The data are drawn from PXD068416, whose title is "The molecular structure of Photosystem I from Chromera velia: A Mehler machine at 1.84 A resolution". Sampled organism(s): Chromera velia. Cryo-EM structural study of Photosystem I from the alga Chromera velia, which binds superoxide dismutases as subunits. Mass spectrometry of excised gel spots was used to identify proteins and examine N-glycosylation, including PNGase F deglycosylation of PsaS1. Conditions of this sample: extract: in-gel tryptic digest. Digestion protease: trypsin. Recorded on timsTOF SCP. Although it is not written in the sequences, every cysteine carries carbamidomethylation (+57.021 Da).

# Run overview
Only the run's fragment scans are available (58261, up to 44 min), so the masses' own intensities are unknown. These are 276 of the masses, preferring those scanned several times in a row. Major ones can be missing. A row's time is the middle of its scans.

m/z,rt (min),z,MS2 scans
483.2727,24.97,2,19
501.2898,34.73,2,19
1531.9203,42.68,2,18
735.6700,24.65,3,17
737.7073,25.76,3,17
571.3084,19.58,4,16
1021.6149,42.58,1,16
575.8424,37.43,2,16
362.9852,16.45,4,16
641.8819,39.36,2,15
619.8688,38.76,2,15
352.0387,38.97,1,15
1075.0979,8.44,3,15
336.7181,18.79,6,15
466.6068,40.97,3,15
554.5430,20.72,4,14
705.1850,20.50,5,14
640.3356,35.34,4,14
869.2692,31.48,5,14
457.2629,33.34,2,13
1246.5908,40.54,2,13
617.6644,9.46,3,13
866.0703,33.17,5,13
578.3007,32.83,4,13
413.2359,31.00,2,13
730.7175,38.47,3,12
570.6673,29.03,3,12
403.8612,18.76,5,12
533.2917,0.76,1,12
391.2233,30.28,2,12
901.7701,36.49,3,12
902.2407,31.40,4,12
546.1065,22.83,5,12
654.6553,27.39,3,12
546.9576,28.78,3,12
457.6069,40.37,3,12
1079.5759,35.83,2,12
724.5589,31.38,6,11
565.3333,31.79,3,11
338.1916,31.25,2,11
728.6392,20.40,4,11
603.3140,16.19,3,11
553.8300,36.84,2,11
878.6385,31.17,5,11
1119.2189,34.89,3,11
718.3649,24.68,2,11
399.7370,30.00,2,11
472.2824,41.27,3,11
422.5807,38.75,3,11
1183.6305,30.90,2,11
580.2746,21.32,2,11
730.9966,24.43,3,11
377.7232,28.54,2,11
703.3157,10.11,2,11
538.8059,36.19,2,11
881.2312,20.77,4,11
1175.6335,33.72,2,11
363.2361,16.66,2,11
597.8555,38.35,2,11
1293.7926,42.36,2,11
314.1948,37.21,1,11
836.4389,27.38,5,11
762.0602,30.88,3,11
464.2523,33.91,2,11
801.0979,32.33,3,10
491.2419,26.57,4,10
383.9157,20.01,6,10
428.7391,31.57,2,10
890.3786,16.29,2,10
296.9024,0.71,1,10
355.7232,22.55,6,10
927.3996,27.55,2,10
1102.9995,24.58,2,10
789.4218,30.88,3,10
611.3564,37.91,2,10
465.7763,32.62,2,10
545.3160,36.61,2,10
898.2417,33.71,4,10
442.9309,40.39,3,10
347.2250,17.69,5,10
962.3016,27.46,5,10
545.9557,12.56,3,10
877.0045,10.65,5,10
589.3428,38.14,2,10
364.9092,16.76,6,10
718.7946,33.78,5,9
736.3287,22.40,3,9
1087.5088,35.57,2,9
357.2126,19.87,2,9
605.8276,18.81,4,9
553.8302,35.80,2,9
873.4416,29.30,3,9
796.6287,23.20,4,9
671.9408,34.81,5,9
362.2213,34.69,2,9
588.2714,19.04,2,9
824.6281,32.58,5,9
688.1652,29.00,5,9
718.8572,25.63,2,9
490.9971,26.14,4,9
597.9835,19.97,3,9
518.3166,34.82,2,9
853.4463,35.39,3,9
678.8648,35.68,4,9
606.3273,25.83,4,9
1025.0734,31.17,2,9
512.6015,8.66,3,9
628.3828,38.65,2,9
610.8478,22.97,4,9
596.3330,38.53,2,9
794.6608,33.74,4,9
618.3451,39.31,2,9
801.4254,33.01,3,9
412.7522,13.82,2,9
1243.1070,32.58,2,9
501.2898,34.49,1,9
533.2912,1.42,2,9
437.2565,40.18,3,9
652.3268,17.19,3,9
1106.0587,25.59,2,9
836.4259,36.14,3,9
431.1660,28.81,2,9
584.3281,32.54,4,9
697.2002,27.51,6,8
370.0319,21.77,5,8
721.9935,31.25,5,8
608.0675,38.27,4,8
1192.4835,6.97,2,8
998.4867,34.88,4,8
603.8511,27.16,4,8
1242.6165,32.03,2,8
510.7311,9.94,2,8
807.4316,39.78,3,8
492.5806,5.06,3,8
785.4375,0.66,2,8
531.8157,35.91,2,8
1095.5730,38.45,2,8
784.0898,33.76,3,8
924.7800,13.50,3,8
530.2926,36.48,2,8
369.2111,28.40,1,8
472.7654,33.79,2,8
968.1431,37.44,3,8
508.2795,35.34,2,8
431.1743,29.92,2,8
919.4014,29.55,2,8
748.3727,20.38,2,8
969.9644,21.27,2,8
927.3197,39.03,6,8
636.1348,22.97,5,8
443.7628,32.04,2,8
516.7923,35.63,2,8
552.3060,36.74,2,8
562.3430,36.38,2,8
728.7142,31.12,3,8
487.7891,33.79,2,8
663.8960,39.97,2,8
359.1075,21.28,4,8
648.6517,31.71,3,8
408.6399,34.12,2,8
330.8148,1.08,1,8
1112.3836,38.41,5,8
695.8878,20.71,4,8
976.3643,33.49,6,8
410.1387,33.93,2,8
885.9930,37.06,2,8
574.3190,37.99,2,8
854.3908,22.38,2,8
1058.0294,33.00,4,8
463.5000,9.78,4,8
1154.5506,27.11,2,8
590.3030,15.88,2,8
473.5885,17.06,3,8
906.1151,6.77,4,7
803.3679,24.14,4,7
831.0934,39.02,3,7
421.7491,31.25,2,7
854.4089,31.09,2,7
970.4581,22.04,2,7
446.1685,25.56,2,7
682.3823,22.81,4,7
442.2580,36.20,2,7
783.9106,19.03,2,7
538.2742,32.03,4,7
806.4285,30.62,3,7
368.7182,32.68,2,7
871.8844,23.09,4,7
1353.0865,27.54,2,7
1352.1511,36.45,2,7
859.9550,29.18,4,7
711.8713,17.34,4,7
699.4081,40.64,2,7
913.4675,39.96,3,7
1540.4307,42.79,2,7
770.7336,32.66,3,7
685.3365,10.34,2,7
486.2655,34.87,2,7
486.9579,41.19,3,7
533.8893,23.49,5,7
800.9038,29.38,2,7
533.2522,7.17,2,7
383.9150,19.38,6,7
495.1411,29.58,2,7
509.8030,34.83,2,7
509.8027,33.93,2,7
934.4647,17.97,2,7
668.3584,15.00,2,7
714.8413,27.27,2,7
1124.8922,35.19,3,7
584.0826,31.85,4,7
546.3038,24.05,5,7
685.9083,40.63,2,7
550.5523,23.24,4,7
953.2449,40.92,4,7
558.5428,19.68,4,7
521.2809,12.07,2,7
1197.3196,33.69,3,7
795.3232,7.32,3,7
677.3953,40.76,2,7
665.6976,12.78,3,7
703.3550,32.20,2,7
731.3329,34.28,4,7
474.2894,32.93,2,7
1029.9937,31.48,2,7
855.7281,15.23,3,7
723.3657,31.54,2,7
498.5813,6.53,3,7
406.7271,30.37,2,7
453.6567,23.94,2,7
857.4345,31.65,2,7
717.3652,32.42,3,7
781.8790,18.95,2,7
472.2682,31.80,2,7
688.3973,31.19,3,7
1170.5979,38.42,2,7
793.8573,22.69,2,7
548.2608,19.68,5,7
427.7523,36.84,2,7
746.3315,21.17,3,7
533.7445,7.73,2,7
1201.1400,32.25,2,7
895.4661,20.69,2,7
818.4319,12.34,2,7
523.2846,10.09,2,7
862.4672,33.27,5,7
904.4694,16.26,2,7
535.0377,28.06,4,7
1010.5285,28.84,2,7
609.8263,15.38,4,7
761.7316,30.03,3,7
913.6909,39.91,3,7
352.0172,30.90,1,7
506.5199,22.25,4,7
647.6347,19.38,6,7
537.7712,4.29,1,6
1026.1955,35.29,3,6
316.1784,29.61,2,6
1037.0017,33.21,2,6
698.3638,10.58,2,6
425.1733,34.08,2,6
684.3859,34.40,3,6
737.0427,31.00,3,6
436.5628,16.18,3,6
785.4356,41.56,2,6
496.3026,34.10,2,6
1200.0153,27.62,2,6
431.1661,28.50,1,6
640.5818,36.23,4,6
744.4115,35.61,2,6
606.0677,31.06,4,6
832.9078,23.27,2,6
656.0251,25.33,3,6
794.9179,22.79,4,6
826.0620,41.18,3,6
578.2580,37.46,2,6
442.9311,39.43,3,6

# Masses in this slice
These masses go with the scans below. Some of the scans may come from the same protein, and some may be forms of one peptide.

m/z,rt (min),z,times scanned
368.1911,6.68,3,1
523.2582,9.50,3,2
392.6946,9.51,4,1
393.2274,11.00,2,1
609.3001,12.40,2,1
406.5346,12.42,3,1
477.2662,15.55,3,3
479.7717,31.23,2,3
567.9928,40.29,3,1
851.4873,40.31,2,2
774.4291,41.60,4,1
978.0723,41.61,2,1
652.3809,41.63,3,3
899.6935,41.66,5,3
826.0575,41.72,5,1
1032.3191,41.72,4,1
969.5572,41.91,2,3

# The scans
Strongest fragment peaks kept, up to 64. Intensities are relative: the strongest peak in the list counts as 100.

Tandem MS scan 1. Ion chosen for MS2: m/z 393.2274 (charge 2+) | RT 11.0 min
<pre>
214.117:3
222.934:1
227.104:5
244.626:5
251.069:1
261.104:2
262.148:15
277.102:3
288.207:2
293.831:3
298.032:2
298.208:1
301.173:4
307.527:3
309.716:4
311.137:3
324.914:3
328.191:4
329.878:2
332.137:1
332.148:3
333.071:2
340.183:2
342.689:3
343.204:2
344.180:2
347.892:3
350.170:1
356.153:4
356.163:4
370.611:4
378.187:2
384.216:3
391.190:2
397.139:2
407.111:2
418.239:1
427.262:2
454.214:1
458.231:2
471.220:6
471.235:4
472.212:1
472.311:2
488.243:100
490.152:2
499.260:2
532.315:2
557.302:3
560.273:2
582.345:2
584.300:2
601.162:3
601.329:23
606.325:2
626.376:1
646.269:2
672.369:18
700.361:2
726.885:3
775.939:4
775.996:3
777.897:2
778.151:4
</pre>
Peak identities: {"262.148": "y2 +SR", "391.190": "y3 +E", "488.243": "y4 +P", "244.626": "y4²⁺", "601.329": "y5 +I", "301.173": "y5²⁺", "672.369": "y6 +A", "298.208": "b3 +IAI", "471.220": "y4-NH3", "584.300": "y5-NH3", "384.216": "parent-H2O²⁺", "227.104": "internal-PE", "340.183": "internal-IPE"}
Putative peptide: IAIPESR [secure]

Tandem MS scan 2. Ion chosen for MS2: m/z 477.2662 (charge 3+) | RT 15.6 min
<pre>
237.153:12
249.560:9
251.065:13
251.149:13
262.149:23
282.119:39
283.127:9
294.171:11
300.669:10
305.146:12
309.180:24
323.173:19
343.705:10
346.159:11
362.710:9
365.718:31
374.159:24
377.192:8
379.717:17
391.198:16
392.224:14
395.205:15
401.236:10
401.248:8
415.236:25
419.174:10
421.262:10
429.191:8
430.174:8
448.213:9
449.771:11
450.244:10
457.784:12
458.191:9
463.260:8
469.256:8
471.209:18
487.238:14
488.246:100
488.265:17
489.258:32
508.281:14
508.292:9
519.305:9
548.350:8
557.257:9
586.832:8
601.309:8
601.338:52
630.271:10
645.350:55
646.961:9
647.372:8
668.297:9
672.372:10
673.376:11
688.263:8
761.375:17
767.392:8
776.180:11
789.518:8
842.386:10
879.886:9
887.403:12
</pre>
Relative to scan 1, the neutral mass is about 644.34 Da heavier. Shared peaks include scan 1's y2, y3, y4, y5 and y6.
Peak identities: {"262.149": "y2 +SR", "391.198": "y3 +E", "488.246": "y4 +P", "601.338": "y5 +I", "672.372": "y6 +A", "282.119": "b3 +SGH", "395.205": "b4 +L", "508.292": "b5 +I", "645.350": "b6 +H", "323.173": "b6²⁺", "379.717": "b7²⁺ +I", "415.236": "b8²⁺ +A", "377.192": "b4-H2O"}
Putative peptide: SGHLIHIAIPESR [secure]

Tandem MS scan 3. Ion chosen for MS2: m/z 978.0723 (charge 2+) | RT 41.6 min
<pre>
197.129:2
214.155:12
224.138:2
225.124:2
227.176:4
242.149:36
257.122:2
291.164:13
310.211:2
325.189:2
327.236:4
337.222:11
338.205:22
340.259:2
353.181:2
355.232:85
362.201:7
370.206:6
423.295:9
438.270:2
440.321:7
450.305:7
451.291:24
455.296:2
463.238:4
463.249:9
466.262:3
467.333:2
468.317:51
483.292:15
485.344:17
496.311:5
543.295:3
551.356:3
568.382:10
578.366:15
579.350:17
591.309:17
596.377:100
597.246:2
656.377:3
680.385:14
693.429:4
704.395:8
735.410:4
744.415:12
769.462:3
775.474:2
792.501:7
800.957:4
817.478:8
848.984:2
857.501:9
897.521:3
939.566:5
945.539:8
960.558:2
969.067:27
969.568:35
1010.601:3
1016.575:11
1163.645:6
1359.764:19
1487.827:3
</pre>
Peak identities: {"291.164": "y3 +SGK", "362.201": "y4 +A", "463.249": "y5 +T", "591.309": "y6 +Q", "704.395": "y7 +I", "817.478": "y8 +L", "945.539": "y9 +Q", "1016.575": "y10 +A", "1163.645": "y11 +F", "1359.764": "y13 +PV", "680.385": "y13²⁺", "1487.827": "y14 +Q", "744.415": "y14²⁺", "800.957": "y15²⁺ +L", "857.501": "y16²⁺ +L", "242.149": "b2 +QI", "355.232": "b3 +L", "468.317": "b4 +L", "596.377": "b5 +Q", "693.429": "b6 +P", "792.501": "b7 +V", "939.566": "b8 +F", "1010.601": "b9 +A", "735.410": "y14-H2O²⁺", "848.984": "y16-NH3²⁺", "224.138": "b2-H2O", "225.124": "b2-NH3", "337.222": "b3-H2O", "338.205": "b3-NH3", "450.305": "b4-H2O", "451.291": "b4-NH3", "578.366": "b5-H2O", "579.350": "b5-NH3", "775.474": "b7-NH3", "214.155": "a2", "327.236": "a3", "440.321": "a4", "568.382": "a5", "969.067": "parent-H2O²⁺", "969.568": "parent-NH3²⁺", "197.129": "internal-PV", "227.176": "internal-IL", "325.189": "internal-QPV", "340.259": "internal-ILL", "438.270": "internal-LQPV", "483.292": "internal-QLIQ", "543.295": "internal-PVFAQ", "656.377": "internal-PVFAQL"}
Putative peptide: QILLQPVFAQLIQTASGK [secure]

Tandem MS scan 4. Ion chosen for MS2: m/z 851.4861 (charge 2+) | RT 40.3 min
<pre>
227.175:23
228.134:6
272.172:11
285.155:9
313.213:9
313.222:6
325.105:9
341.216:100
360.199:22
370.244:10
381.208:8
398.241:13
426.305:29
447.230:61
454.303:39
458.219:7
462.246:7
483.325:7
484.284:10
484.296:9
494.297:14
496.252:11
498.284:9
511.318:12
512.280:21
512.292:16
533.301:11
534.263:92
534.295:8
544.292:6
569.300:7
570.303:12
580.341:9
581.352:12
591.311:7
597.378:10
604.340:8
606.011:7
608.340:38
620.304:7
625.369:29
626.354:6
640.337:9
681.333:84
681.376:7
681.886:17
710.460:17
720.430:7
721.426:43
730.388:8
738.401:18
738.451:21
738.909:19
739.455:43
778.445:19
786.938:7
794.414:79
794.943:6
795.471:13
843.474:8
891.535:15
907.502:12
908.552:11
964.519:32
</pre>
Peak identities: {"360.199": "y3 +ANR", "447.230": "y4 +S", "534.263": "y5 +S", "681.333": "y6 +F", "794.414": "y7 +L", "907.502": "y8 +L", "964.519": "y9 +G", "681.376": "y13²⁺", "738.401": "y14²⁺ +N", "794.943": "y15²⁺ +L", "227.175": "b2 +IL", "341.216": "b3 +N", "454.303": "b4 +L", "511.318": "b5 +G", "625.369": "b6 +N", "738.451": "b7 +L", "795.471": "b8 +G", "908.552": "b9 +L", "494.297": "b5-NH3", "608.340": "b6-NH3", "721.426": "b7-NH3", "778.445": "b8-NH3", "891.535": "b9-NH3", "313.222": "a3", "426.305": "a4", "483.325": "a5", "710.460": "a7", "228.134": "internal-LN", "285.155": "internal-NLG", "398.241": "internal-LNLG", "738.909": "y14²⁺ iso1"}
Putative peptide: ILNLGNLGLLFSSANR [secure]

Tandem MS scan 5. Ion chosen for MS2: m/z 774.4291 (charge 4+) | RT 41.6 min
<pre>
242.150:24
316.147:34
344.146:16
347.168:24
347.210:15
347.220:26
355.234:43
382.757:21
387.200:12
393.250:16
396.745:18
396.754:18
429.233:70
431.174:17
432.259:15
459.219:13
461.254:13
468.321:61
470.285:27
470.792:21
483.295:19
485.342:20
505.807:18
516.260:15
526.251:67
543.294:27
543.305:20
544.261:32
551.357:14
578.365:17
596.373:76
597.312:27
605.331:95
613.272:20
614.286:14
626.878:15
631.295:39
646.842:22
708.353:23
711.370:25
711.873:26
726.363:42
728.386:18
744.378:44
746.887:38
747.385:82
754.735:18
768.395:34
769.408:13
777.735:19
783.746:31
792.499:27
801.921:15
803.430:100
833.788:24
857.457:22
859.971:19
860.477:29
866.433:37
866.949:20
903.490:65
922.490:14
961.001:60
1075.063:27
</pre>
Against scan 3, this peptide measures about 1139.56 Da heavier. The peaks in common include scan 3's b2, b3, b4, b5 and b7.
Peak identities: {"393.250": "y3 +FVK", "605.331": "y5 +PD", "768.395": "y6 +Y", "801.921": "y14²⁺", "922.490": "y16²⁺ +IQ", "833.788": "y22³⁺", "242.150": "b2 +QI", "355.234": "b3 +L", "468.321": "b4 +L", "596.373": "b5 +Q", "792.499": "b7 +PV", "578.365": "b5-H2O", "387.200": "internal-SGKN", "483.295": "internal-QLIQ", "543.294": "internal-PVFAQ"}
Putative peptide: QILLQPVFAQLIQTASGKNIYYPDFVK [probable]

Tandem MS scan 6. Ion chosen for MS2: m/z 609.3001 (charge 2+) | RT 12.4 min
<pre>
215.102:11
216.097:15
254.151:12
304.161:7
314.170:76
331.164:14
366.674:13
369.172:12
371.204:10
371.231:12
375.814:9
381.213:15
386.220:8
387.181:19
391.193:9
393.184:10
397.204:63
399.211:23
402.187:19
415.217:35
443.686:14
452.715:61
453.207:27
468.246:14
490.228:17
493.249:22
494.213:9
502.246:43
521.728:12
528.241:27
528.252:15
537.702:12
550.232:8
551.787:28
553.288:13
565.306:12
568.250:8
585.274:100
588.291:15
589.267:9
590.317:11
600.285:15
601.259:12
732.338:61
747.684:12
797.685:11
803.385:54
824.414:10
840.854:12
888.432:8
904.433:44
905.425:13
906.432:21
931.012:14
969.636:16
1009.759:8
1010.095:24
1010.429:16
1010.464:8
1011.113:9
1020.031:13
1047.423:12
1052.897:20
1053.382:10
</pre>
Peak identities: {"304.161": "y2 +ER", "391.193": "y3 +S", "528.252": "y4 +H", "585.274": "y5 +G", "732.338": "y6 +F", "366.674": "y6²⁺", "803.385": "y7 +A", "402.187": "y7²⁺", "904.433": "y8 +T", "452.715": "y8²⁺", "502.246": "y9²⁺ +V", "551.787": "y10²⁺ +V", "215.102": "b2 +DV", "314.170": "b3 +V", "415.217": "b4 +T", "568.250": "y5-NH3", "393.184": "y7-H2O²⁺", "493.249": "y9-H2O²⁺", "397.204": "b4-H2O", "468.246": "b5-H2O", "600.285": "parent-H2O²⁺", "371.231": "internal-VVTA"}
Putative peptide: DVVTAFGHSER [secure]

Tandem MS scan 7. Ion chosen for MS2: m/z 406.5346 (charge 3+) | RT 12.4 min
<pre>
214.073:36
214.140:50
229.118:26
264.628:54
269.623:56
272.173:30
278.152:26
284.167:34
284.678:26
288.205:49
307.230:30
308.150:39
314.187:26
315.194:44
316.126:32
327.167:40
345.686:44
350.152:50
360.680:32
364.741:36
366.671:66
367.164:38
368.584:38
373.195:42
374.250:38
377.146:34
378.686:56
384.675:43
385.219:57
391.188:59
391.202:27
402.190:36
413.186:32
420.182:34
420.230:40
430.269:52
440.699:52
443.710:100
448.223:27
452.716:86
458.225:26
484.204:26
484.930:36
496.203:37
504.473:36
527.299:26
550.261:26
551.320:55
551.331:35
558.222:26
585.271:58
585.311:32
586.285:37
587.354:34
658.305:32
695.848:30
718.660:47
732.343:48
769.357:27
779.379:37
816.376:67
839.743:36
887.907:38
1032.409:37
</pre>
The same neutral mass as scan 6, in a different charge state and at about the same time. Shared peaks include that scan's y3, y5, y6, y6²⁺, y7²⁺ and y8²⁺.
Peak identities: {"391.188": "y3 +SER", "264.628": "y4²⁺ +H", "585.271": "y5 +G", "732.343": "y6 +F", "366.671": "y6²⁺", "402.190": "y7²⁺ +A", "452.716": "y8²⁺ +T", "443.710": "y8-H2O²⁺"}
Putative peptide: DVVTAFGHSER [secure]

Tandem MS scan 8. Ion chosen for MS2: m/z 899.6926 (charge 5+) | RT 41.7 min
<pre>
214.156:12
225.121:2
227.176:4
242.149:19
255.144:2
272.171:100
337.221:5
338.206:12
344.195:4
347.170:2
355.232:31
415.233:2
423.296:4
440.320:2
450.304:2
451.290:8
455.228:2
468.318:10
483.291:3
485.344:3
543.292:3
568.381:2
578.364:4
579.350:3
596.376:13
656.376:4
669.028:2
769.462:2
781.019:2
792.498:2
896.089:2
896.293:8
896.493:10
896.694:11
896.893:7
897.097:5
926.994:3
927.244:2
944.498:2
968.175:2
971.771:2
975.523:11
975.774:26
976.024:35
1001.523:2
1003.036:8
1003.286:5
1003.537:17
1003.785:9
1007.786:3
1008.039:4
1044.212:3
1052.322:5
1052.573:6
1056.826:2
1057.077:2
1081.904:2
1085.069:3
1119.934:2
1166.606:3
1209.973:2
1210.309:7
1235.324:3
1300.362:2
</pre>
Compared with scan 5, this peptide measures about 1399.74 Da heavier. Shared peaks include scan 5's b2, b3, b4, b5 and b7. Shifted by that mass, divided by the ion's charge: that scan's y22³⁺ to 1300.362 (y33³⁺ here).
Peak identities: {"272.171": "y2 +PR", "1003.036": "y16²⁺", "669.028": "y16³⁺", "1001.523": "y25³⁺", "1044.212": "y26³⁺ +Q", "1081.904": "y27³⁺ +I", "1300.362": "y33³⁺", "242.149": "b2 +QI", "355.232": "b3 +L", "468.318": "b4 +L", "596.376": "b5 +Q", "792.498": "b7 +PV", "255.144": "y2-NH3", "225.121": "b2-NH3", "337.221": "b3-H2O", "338.206": "b3-NH3", "450.304": "b4-H2O", "451.290": "b4-NH3", "578.364": "b5-H2O", "579.350": "b5-NH3", "214.156": "a2", "440.320": "a4", "568.381": "a5", "896.089": "parent-H2O⁵⁺", "896.293": "parent-NH3⁵⁺", "227.176": "internal-IL", "344.195": "internal-PVF", "347.170": "internal-FAQ", "415.233": "internal-PVFA", "483.291": "internal-QLIQ", "543.292": "internal-PVFAQ", "656.376": "internal-PVFAQL", "896.493": "parent-NH3⁵⁺ iso1", "896.694": "parent-NH3⁵⁺ iso2", "896.893": "parent-NH3⁵⁺ iso3", "1003.537": "y16²⁺ iso1"}
Putative peptide: QILLQPVFAQLIQTASGKNIYYPDFVKLFYPLNQRDPR [probable]

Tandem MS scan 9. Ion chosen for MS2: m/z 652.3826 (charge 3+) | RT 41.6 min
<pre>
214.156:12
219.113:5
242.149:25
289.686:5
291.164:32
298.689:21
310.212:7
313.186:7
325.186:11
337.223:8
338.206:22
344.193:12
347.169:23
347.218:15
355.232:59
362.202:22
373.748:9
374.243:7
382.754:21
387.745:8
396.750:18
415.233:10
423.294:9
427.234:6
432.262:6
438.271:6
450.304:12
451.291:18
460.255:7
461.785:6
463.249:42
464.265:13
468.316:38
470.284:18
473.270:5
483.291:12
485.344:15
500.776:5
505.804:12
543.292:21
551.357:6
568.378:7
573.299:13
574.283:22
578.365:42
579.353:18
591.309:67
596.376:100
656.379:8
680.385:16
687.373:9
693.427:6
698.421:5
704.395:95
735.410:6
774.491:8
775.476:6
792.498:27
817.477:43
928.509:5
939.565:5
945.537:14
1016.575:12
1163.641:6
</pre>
Same neutral mass as scan 3, at another charge and at about the same time. The peaks in common include that scan's y5, y6, y7, y8, y9, y10, y11 and y13²⁺.
Peak identities: {"291.164": "y3 +SGK", "362.202": "y4 +A", "463.249": "y5 +T", "591.309": "y6 +Q", "704.395": "y7 +I", "817.477": "y8 +L", "945.537": "y9 +Q", "473.270": "y9²⁺", "1016.575": "y10 +A", "1163.641": "y11 +F", "680.385": "y13²⁺ +PV", "242.149": "b2 +QI", "355.232": "b3 +L", "468.316": "b4 +L", "596.376": "b5 +Q", "693.427": "b6 +P", "792.498": "b7 +V", "939.565": "b8 +F", "344.193": "y4-H2O", "573.299": "y6-H2O", "574.283": "y6-NH3", "687.373": "y7-NH3", "928.509": "y9-NH3", "464.265": "y9-H2O²⁺", "735.410": "y14-H2O²⁺", "337.223": "b3-H2O", "338.206": "b3-NH3", "450.304": "b4-H2O", "451.291": "b4-NH3", "578.365": "b5-H2O", "579.353": "b5-NH3", "774.491": "b7-H2O", "775.476": "b7-NH3", "214.156": "a2", "568.378": "a5", "219.113": "internal-FA", "313.186": "internal-AQL", "325.186": "internal-QPV", "347.169": "internal-FAQ", "415.233": "internal-PVFA", "438.271": "internal-LQPV", "460.255": "internal-FAQL", "483.291": "internal-QLIQ", "543.292": "internal-PVFAQ", "656.379": "internal-PVFAQL"}
Putative peptide: QILLQPVFAQLIQTASGK [secure]

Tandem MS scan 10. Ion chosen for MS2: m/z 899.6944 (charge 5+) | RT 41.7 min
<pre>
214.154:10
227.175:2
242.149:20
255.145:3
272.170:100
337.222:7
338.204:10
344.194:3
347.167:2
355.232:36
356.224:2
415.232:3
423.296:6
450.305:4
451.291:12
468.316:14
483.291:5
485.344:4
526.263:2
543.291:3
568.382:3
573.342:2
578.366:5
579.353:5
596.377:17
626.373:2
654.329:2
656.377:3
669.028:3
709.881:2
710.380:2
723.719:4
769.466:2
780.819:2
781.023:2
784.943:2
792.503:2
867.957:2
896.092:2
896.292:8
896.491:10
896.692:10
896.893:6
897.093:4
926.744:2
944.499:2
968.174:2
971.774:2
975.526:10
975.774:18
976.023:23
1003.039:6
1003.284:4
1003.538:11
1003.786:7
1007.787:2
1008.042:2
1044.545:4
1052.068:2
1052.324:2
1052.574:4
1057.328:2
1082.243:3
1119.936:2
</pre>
The same precursor as scan 8 and at about the same time. Shared peaks include that scan's b2, b3, b4, b5, b7, y2, y16²⁺ and y16³⁺.
Peak identities: {"272.170": "y2 +PR", "543.291": "y4 +RD", "709.881": "y11²⁺", "1003.039": "y16²⁺", "669.028": "y16³⁺", "242.149": "b2 +QI", "355.232": "b3 +L", "468.316": "b4 +L", "596.377": "b5 +Q", "792.503": "b7 +PV", "255.145": "y2-NH3", "654.329": "y5-NH3", "337.222": "b3-H2O", "338.204": "b3-NH3", "450.305": "b4-H2O", "451.291": "b4-NH3", "578.366": "b5-H2O", "579.353": "b5-NH3", "214.154": "a2", "568.382": "a5", "896.092": "parent-H2O⁵⁺", "896.292": "parent-NH3⁵⁺", "227.175": "internal-IL", "344.194": "internal-PVF", "415.232": "internal-PVFA", "483.291": "internal-QLIQ", "656.377": "internal-PVFAQL", "710.380": "y11²⁺ iso1", "896.491": "parent-NH3⁵⁺ iso1", "896.692": "parent-NH3⁵⁺ iso2", "896.893": "parent-NH3⁵⁺ iso3", "1003.538": "y16²⁺ iso1"}
Putative peptide: QILLQPVFAQLIQTASGKNIYYPDFVKLFYPLNQRDPR [uncertain]

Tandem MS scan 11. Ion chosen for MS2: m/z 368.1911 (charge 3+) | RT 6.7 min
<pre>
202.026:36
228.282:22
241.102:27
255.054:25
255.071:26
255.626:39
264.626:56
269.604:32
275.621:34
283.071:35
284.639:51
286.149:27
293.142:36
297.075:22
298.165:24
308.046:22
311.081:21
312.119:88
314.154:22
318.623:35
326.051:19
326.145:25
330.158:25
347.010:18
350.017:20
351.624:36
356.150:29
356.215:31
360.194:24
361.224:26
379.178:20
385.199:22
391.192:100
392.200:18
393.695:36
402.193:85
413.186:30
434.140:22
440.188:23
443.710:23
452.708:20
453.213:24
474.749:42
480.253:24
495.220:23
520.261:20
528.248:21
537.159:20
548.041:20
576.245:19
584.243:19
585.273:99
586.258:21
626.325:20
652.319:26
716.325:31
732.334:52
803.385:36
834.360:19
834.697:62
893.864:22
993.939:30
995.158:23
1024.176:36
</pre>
Relative to scan 7, the neutral mass is about 115.03 Da lighter. Recurring here: that scan's y3, y4²⁺, y5, y6, y7²⁺ and y8²⁺.
Peak identities: {"391.192": "y3 +SER", "528.248": "y4 +H", "264.626": "y4²⁺", "585.273": "y5 +G", "293.142": "y5²⁺", "732.334": "y6 +F", "803.385": "y7 +A", "402.193": "y7²⁺", "452.708": "y8²⁺ +T", "286.149": "y2-H2O", "255.626": "y4-H2O²⁺", "443.710": "y8-H2O²⁺"}
Putative peptide: VVTAFGHSER [secure]

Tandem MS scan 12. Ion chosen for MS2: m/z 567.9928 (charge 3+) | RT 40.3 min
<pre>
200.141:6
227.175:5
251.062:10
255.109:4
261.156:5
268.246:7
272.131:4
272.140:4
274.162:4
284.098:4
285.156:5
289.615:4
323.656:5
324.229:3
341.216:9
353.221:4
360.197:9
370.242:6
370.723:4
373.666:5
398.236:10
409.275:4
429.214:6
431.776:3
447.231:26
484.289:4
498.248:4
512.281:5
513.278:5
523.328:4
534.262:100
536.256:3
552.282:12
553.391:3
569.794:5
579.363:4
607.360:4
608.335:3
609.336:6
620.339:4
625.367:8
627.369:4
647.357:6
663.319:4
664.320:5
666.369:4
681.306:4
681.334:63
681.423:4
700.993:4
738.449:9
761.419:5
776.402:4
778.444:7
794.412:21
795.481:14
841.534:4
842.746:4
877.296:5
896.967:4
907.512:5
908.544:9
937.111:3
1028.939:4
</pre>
The same neutral mass as scan 4, in a different charge state and at about the same time. Recurring here: scan 4's b8, b9, y3, y4, y5, y6, y7 and y8.
Peak identities: {"360.197": "y3 +ANR", "447.231": "y4 +S", "534.262": "y5 +S", "681.334": "y6 +F", "794.412": "y7 +L", "907.512": "y8 +L", "227.175": "b2 +IL", "341.216": "b3 +N", "625.367": "b6 +LGN", "738.449": "b7 +L", "795.481": "b8 +G", "908.544": "b9 +L", "272.131": "y2-NH3", "429.214": "y4-H2O", "663.319": "y6-H2O", "776.402": "y7-H2O", "607.360": "b6-H2O", "608.335": "b6-NH3", "778.444": "b8-NH3", "285.156": "internal-NLG", "398.236": "internal-LNLG"}
Putative peptide: ILNLGNLGLLFSSANR [secure]

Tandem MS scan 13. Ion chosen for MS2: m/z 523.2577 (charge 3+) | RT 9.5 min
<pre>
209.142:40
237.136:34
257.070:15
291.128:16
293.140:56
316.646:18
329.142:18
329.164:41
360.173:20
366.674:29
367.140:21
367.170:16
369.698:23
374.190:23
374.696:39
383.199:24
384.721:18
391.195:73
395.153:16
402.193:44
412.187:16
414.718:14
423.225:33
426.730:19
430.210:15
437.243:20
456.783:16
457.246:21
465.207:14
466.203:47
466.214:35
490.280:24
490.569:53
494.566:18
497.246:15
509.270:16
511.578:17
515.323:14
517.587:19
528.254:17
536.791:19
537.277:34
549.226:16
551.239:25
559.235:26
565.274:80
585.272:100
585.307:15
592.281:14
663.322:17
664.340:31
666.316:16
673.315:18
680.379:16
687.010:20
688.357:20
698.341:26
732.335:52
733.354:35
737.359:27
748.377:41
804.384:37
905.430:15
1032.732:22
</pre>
Relative to scan 6, this peptide measures about 350.17 Da heavier. The peaks in common include that scan's y3, y4, y5, y6, y6²⁺ and y7²⁺. Shifted by that mass: that scan's b2 to 565.274 (b5 here), b3 to 664.340 (b6 here).
Peak identities: {"391.195": "y3 +SER", "528.254": "y4 +H", "585.272": "y5 +G", "293.140": "y5²⁺", "732.335": "y6 +F", "366.674": "y6²⁺", "402.193": "y7²⁺ +A", "666.316": "y12²⁺", "237.136": "b2 +VH", "466.203": "b4 +ND", "565.274": "b5 +V", "664.340": "b6 +V", "383.199": "b7²⁺ +T", "374.190": "b7-H2O²⁺", "209.142": "a2", "537.277": "a5", "517.587": "parent-NH3³⁺"}
Putative peptide: VHNDVVTAFGHSER [secure]

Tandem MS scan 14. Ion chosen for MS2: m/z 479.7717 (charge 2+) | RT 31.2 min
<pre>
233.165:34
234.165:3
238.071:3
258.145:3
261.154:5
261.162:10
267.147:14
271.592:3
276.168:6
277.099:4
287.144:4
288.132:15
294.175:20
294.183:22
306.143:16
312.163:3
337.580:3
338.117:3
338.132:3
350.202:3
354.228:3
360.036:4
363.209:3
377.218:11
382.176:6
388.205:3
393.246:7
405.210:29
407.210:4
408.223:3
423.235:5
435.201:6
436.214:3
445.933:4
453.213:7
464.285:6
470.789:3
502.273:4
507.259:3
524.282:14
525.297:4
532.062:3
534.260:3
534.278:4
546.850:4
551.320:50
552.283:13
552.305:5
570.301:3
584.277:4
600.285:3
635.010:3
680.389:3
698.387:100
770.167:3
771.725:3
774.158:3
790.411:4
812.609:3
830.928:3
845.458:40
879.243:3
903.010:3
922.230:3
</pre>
Peak identities: {"294.183": "y2 +FK", "393.246": "y3 +V", "464.285": "y4 +A", "551.320": "y5 +S", "276.168": "y5²⁺", "698.387": "y6 +F", "845.458": "y7 +F", "423.235": "y7²⁺", "261.162": "b2 +IF", "408.223": "b3 +F", "680.389": "y6-H2O", "233.165": "a2", "258.145": "internal-SAV", "306.143": "internal-FSA", "382.176": "internal-FFS", "453.213": "internal-FFSA"}
Putative peptide: IFFSAVFK [probable]

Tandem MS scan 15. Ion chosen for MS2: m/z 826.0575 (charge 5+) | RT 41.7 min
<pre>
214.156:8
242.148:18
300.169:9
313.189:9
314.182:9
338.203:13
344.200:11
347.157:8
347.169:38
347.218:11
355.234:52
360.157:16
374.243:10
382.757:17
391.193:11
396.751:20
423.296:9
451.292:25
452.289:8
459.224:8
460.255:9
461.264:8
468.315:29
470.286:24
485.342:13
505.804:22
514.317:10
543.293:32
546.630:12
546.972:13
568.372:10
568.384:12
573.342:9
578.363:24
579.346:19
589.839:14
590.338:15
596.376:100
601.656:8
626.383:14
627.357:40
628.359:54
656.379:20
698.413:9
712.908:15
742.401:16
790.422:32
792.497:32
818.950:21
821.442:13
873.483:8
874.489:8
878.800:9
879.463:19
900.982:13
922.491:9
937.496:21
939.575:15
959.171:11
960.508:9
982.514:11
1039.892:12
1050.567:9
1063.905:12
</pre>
Against scan 8, the neutral mass is about 368.18 Da lighter. Shared peaks include scan 8's b2, b3, b4, b5 and b7. Moved by the same mass, divided by the ion's charge: scan 8's y16²⁺ to 818.950 (y13²⁺ here), y25³⁺ to 878.800 (y22³⁺ here), y27³⁺ to 959.171 (y24³⁺ here).
Peak identities: {"627.357": "y5", "314.182": "y5²⁺", "790.422": "y6 +Y", "937.496": "y7 +F", "1050.567": "y8 +L", "589.839": "y9²⁺ +K", "712.908": "y11²⁺ +FV", "818.950": "y13²⁺ +PD", "821.442": "y20³⁺", "878.800": "y22³⁺ +TA", "959.171": "y24³⁺ +IQ", "242.148": "b2 +QI", "355.234": "b3 +L", "468.315": "b4 +L", "596.376": "b5 +Q", "792.497": "b7 +PV", "939.575": "b8 +F", "338.203": "b3-NH3", "451.292": "b4-NH3", "578.363": "b5-H2O", "579.346": "b5-NH3", "214.156": "a2", "568.384": "a5", "300.169": "internal-GKN", "313.189": "internal-AQL", "347.169": "internal-FAQ", "360.157": "internal-PDF", "452.289": "internal-LLQP", "459.224": "internal-PDFV", "460.255": "internal-FAQL", "543.293": "internal-PVFAQ", "656.379": "internal-PVFAQL", "590.338": "y9²⁺ iso1"}
Putative peptide: QILLQPVFAQLIQTASGKNIYYPDFVKLFYPLNQR [probable]

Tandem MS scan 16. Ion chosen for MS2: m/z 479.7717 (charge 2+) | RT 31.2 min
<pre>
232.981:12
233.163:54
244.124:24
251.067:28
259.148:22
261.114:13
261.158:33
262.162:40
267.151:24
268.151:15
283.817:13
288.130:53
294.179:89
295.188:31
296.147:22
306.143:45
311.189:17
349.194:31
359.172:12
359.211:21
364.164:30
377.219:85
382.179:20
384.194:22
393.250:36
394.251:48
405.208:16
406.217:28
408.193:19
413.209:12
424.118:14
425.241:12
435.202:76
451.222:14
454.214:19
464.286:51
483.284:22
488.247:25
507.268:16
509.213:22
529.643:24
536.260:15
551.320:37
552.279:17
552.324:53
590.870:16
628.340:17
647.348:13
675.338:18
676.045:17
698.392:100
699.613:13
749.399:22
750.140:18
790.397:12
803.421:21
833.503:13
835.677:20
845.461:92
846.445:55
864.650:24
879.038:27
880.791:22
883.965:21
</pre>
The same precursor as scan 14 and at about the same time. Recurring here: scan 14's b2, y2, y3, y4, y5, y6 and y7.
Peak identities: {"294.179": "y2 +FK", "393.250": "y3 +V", "464.286": "y4 +A", "551.320": "y5 +S", "698.392": "y6 +F", "845.461": "y7 +F", "261.158": "b2 +IF", "647.348": "b6-H2O", "233.163": "a2", "306.143": "internal-FSA"}
Putative peptide: IFFSAVFK [secure]

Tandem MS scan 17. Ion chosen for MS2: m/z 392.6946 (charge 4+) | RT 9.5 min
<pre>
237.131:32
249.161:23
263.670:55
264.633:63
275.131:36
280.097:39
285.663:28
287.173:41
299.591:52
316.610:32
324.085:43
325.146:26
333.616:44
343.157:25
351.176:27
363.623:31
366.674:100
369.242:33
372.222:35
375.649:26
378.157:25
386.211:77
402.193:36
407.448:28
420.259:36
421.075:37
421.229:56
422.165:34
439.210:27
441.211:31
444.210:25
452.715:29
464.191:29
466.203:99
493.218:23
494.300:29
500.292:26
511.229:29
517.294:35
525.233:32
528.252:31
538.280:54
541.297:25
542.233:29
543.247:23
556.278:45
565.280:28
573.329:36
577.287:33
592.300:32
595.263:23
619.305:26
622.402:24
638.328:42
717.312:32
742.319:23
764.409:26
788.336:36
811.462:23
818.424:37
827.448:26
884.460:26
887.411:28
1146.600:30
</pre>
The same neutral mass as scan 13, in a different charge state and at about the same time. Recurring here: scan 13's b2, b4, y4, y6²⁺ and y7²⁺.
Peak identities: {"528.252": "y4", "264.633": "y4²⁺", "366.674": "y6²⁺ +FG", "402.193": "y7²⁺ +A", "452.715": "y8²⁺ +T", "237.131": "b2 +VH", "351.176": "b3 +N", "466.203": "b4 +D", "511.229": "y4-NH3"}
Putative peptide: VHNDVVTAFGHSER [secure]

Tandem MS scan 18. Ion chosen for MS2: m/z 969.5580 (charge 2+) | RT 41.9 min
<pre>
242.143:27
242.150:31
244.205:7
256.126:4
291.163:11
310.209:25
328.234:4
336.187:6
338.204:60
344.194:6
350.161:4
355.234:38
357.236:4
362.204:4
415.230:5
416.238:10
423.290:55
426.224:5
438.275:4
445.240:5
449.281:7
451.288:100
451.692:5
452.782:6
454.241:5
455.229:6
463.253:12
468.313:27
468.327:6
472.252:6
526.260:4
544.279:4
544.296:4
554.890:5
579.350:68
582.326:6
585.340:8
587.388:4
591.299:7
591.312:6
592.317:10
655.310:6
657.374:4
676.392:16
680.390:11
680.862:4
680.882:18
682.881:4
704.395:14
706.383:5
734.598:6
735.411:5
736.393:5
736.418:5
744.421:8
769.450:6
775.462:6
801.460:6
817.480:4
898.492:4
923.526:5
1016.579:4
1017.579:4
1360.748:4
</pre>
Against scan 9, the neutral mass is about 17.02 Da lighter. Recurring here: that scan's y3, y4, y5, y6, y7, y8, y10 and y13²⁺. Moved by the same mass: that scan's b3 to 338.204, b4 to 451.288, b5 to 579.350, b6 to 676.392, b7 to 775.462.
Peak identities: {"291.163": "y3 +SGK", "362.204": "y4 +A", "463.253": "y5 +T", "591.312": "y6 +Q", "704.395": "y7 +I", "817.480": "y8 +L", "1016.579": "y10 +AQ", "582.326": "y11²⁺ +F", "680.390": "y13²⁺ +PV", "744.421": "y14²⁺ +Q", "338.204": "b3 +(pyro)-QIL", "451.288": "b4 +L", "579.350": "b5 +Q", "676.392": "b6 +P", "775.462": "b7 +V", "344.194": "y4-H2O", "445.240": "y5-H2O", "735.411": "y14-H2O²⁺", "310.209": "a3", "242.150": "internal-LQ", "355.234": "internal-LLQ", "438.275": "internal-LQPV", "1017.579": "y10 iso1"}
Putative peptide: (pyro)-QILLQPVFAQLIQTASGK [secure]

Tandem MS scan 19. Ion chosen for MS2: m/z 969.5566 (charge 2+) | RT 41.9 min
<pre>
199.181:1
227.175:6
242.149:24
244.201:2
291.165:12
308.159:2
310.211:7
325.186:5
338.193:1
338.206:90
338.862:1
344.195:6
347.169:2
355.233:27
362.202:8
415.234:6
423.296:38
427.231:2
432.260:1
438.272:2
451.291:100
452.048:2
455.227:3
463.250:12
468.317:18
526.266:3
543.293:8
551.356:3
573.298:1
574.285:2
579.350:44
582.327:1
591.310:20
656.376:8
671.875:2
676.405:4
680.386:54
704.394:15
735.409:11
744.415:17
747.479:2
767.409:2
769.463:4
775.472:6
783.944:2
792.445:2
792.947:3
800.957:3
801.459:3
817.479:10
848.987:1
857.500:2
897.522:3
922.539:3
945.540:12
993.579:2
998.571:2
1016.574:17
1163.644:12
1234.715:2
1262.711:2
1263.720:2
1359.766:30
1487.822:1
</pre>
The same precursor as scan 18 and at about the same time. The peaks in common include scan 18's y5, y6, y7, y8, y10, y11²⁺, y13²⁺ and y14²⁺.
Peak identities: {"291.165": "y3 +SGK", "362.202": "y4 +A", "463.250": "y5 +T", "591.310": "y6 +Q", "704.394": "y7 +I", "817.479": "y8 +L", "945.540": "y9 +Q", "1016.574": "y10 +A", "1163.644": "y11 +F", "582.327": "y11²⁺", "1262.711": "y12 +V", "1359.766": "y13 +P", "680.386": "y13²⁺", "1487.822": "y14 +Q", "744.415": "y14²⁺", "800.957": "y15²⁺ +L", "857.500": "y16²⁺ +L", "338.206": "b3 +(pyro)-QIL", "451.291": "b4 +L", "579.350": "b5 +Q", "676.405": "b6 +P", "775.472": "b7 +V", "922.539": "b8 +F", "993.579": "b9 +A", "1234.715": "b11 +QL", "344.195": "y4-H2O", "573.298": "y6-H2O", "574.285": "y6-NH3", "998.571": "y10-H2O", "671.875": "y13-NH3²⁺", "735.409": "y14-H2O²⁺", "792.445": "y15-NH3²⁺", "848.987": "y16-NH3²⁺", "310.211": "a3", "423.296": "a4", "551.356": "a5", "747.479": "a7", "199.181": "internal-IL-CO", "227.175": "internal-IL", "242.149": "internal-LQ", "325.186": "internal-QPV", "347.169": "internal-FAQ", "355.233": "internal-LLQ", "415.234": "internal-PVFA", "438.272": "internal-LQPV", "468.317": "internal-ILLQ", "543.293": "internal-PVFAQ", "656.376": "internal-PVFAQL", "792.947": "y15-NH3²⁺ iso1", "801.459": "y15²⁺ iso1", "1263.720": "y12 iso1"}
Putative peptide: (pyro)-QILLQPVFAQLIQTASGK [secure]

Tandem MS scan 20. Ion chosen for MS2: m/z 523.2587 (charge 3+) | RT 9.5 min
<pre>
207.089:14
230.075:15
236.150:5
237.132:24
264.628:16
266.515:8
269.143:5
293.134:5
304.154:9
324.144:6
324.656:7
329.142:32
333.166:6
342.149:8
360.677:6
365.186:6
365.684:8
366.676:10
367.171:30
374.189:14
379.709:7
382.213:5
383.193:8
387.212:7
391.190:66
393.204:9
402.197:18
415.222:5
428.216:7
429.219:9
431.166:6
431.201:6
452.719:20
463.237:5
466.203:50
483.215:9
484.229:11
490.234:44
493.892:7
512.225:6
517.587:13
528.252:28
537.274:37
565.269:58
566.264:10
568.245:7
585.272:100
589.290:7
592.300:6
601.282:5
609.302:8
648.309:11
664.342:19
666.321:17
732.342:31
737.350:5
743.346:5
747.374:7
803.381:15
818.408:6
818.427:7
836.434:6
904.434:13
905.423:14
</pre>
The same precursor as scan 13 and at about the same time. Shared peaks include scan 13's b7²⁺, y3, y4, y5, y6, y6²⁺, y7²⁺ and y12²⁺.
Peak identities: {"391.190": "y3 +SER", "528.252": "y4 +H", "264.628": "y4²⁺", "585.272": "y5 +G", "732.342": "y6 +F", "366.676": "y6²⁺", "803.381": "y7 +A", "402.197": "y7²⁺", "904.434": "y8 +T", "452.719": "y8²⁺", "609.302": "y11²⁺ +DVV", "666.321": "y12²⁺ +N", "490.234": "y13³⁺ +H", "237.132": "b2 +VH", "466.203": "b4 +ND", "565.269": "b5 +V", "664.342": "b6 +V", "383.193": "b7²⁺ +T", "836.434": "b8 +A", "589.290": "b11²⁺ +FGH", "568.245": "y5-NH3", "333.166": "b3-H2O", "747.374": "b7-H2O", "374.189": "b7-H2O²⁺", "818.408": "b8-H2O", "537.274": "a5", "517.587": "parent-NH3³⁺", "230.075": "internal-ND", "428.216": "internal-NDVV"}
Putative peptide: VHNDVVTAFGHSER [secure]

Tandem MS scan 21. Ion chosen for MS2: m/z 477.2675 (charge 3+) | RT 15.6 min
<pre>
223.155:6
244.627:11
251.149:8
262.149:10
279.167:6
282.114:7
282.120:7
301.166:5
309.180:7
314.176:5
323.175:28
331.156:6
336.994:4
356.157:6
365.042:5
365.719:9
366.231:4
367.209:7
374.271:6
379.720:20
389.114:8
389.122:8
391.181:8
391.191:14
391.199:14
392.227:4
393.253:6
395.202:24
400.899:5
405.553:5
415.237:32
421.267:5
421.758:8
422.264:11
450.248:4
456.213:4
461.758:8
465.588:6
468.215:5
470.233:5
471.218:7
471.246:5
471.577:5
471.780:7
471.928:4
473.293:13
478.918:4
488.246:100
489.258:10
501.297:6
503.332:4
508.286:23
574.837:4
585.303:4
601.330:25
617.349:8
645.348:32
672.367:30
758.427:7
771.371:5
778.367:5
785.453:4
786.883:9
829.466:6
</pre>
The same precursor as scan 2 and at about the same time. Shared peaks include scan 2's b6²⁺, b7²⁺, b8²⁺, y2, y3, y4, y5 and y6.
Peak identities: {"262.149": "y2 +SR", "391.191": "y3 +E", "488.246": "y4 +P", "244.627": "y4²⁺", "601.330": "y5 +I", "301.166": "y5²⁺", "672.367": "y6 +A", "785.453": "y7 +I", "461.758": "y8²⁺ +H", "574.837": "y10²⁺ +LI", "282.120": "b3 +SGH", "395.202": "b4 +L", "508.286": "b5 +I", "645.348": "b6 +H", "323.175": "b6²⁺", "758.427": "b7 +I", "379.720": "b7²⁺", "829.466": "b8 +A", "415.237": "b8²⁺", "471.780": "b9²⁺ +I", "470.233": "y4-H2O", "471.218": "y4-NH3", "314.176": "b6-H2O²⁺", "367.209": "a4", "617.349": "a6", "223.155": "internal-HL-CO", "251.149": "internal-HL"}
Putative peptide: SGHLIHIAIPESR [secure]

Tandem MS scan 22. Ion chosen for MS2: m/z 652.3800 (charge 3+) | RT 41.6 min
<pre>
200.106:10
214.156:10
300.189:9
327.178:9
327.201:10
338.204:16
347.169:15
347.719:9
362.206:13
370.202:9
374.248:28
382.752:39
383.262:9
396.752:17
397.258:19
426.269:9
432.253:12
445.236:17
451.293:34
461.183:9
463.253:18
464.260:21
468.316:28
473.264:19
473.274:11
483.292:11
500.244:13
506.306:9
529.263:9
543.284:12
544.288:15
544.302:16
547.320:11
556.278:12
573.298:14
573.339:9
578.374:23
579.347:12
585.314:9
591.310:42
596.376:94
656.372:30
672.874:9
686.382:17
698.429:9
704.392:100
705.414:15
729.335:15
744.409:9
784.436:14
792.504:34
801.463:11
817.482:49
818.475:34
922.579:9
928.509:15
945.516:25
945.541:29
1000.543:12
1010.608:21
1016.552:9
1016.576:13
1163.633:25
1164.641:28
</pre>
Same precursor as scan 9 and at about the same time. Shared peaks include that scan's y5, y6, y7, y8, y9, y9²⁺, y10 and y11.
Peak identities: {"362.206": "y4", "463.253": "y5 +T", "591.310": "y6 +Q", "704.392": "y7 +I", "817.482": "y8 +L", "945.541": "y9 +Q", "473.274": "y9²⁺", "1016.576": "y10 +A", "1163.633": "y11 +F", "744.409": "y14²⁺ +QPV", "468.316": "b4", "596.376": "b5 +Q", "792.504": "b7 +PV", "1010.608": "b9 +FA", "445.236": "y5-H2O", "573.298": "y6-H2O", "686.382": "y7-H2O", "928.509": "y9-NH3", "464.260": "y9-H2O²⁺", "338.204": "b3-NH3", "451.293": "b4-NH3", "578.374": "b5-H2O", "579.347": "b5-NH3", "214.156": "a2", "200.106": "internal-AQ", "426.269": "internal-AQLI", "483.292": "internal-QLIQ", "1164.641": "y11 iso1"}
Putative peptide: QILLQPVFAQLIQTASGK [secure]

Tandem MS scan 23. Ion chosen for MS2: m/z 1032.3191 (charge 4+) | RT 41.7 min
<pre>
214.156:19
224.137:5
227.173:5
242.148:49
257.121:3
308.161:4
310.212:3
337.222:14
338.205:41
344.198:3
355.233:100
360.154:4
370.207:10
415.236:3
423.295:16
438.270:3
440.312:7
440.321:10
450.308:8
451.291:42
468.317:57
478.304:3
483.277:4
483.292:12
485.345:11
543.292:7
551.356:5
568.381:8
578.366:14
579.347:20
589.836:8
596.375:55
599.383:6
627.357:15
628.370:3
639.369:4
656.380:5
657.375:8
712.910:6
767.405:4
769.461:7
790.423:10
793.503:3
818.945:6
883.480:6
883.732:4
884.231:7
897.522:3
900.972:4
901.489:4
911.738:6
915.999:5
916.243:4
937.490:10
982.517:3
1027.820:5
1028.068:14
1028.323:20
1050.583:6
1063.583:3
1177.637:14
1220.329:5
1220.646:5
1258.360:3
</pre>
Same neutral mass as scan 15, in a different charge state and at about the same time. Shared peaks include scan 15's b5, y5, y6, y7, y8, y9²⁺, y11²⁺ and y13²⁺.
Peak identities: {"627.357": "y5", "790.423": "y6 +Y", "937.490": "y7 +F", "1050.583": "y8 +L", "589.836": "y9²⁺ +K", "639.369": "y10²⁺ +V", "712.910": "y11²⁺ +F", "818.945": "y13²⁺ +PD", "1177.637": "y30³⁺", "1220.329": "y31³⁺ +Q", "242.148": "b2 +QI", "355.233": "b3 +L", "468.317": "b4 +L", "596.375": "b5 +Q", "224.137": "b2-H2O", "337.222": "b3-H2O", "338.205": "b3-NH3", "450.308": "b4-H2O", "451.291": "b4-NH3", "578.366": "b5-H2O", "579.347": "b5-NH3", "214.156": "a2", "440.321": "a4", "568.381": "a5", "1027.820": "parent-H2O⁴⁺", "1028.068": "parent-NH3⁴⁺", "227.173": "internal-IL", "344.198": "internal-PVF", "360.154": "internal-PDF", "415.236": "internal-PVFA", "438.270": "internal-LQPV", "483.292": "internal-QLIQ", "543.292": "internal-PVFAQ", "656.380": "internal-PVFAQL", "1028.323": "parent-NH3⁴⁺ iso1"}
Putative peptide: QILLQPVFAQLIQTASGKNIYYPDFVKLFYPLNQR [probable]

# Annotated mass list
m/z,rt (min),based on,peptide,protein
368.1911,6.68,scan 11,VVTAFGHSER,psaB
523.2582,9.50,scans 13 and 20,VHNDVVTAFGHSER,psaB
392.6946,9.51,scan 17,VHNDVVTAFGHSER,psaB
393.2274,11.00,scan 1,IAIPESR,psaB
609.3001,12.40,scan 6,DVVTAFGHSER,psaB
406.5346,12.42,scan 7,DVVTAFGHSER,psaB
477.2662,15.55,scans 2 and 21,SGHLIHIAIPESR,psaB
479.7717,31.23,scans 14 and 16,IFFSAVFK,psaB
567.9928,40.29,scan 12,ILNLGNLGLLFSSANR,psaB
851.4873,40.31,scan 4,ILNLGNLGLLFSSANR,psaB
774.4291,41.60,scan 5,QILLQPVFAQLIQTASGKNIYYPDFVK,psaB
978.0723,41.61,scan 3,QILLQPVFAQLIQTASGK,psaB
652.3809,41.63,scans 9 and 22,QILLQPVFAQLIQTASGK,psaB
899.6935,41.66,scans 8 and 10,QILLQPVFAQLIQTASGKNIYYPDFVKLFYPLNQRDPR,psaB
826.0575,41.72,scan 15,QILLQPVFAQLIQTASGKNIYYPDFVKLFYPLNQR,psaB
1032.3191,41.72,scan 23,QILLQPVFAQLIQTASGKNIYYPDFVKLFYPLNQR,psaB
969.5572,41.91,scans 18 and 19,(pyro)-QILLQPVFAQLIQTASGK,psaB

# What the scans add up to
- Scans 1, 2, 3, 4, 5, 6, 7, 8, 9, 11, 12, 13, 14, 15, 16, 17, 18, 19, 20, 21, 22 and 23: 11 peptides of photosystem I (psaB, D9IXI4, Chromera velia). These scans cover residues 593-605, 696-711, 814-821 and 849-900 of its 1139 residues. Scan 10 may belong here too.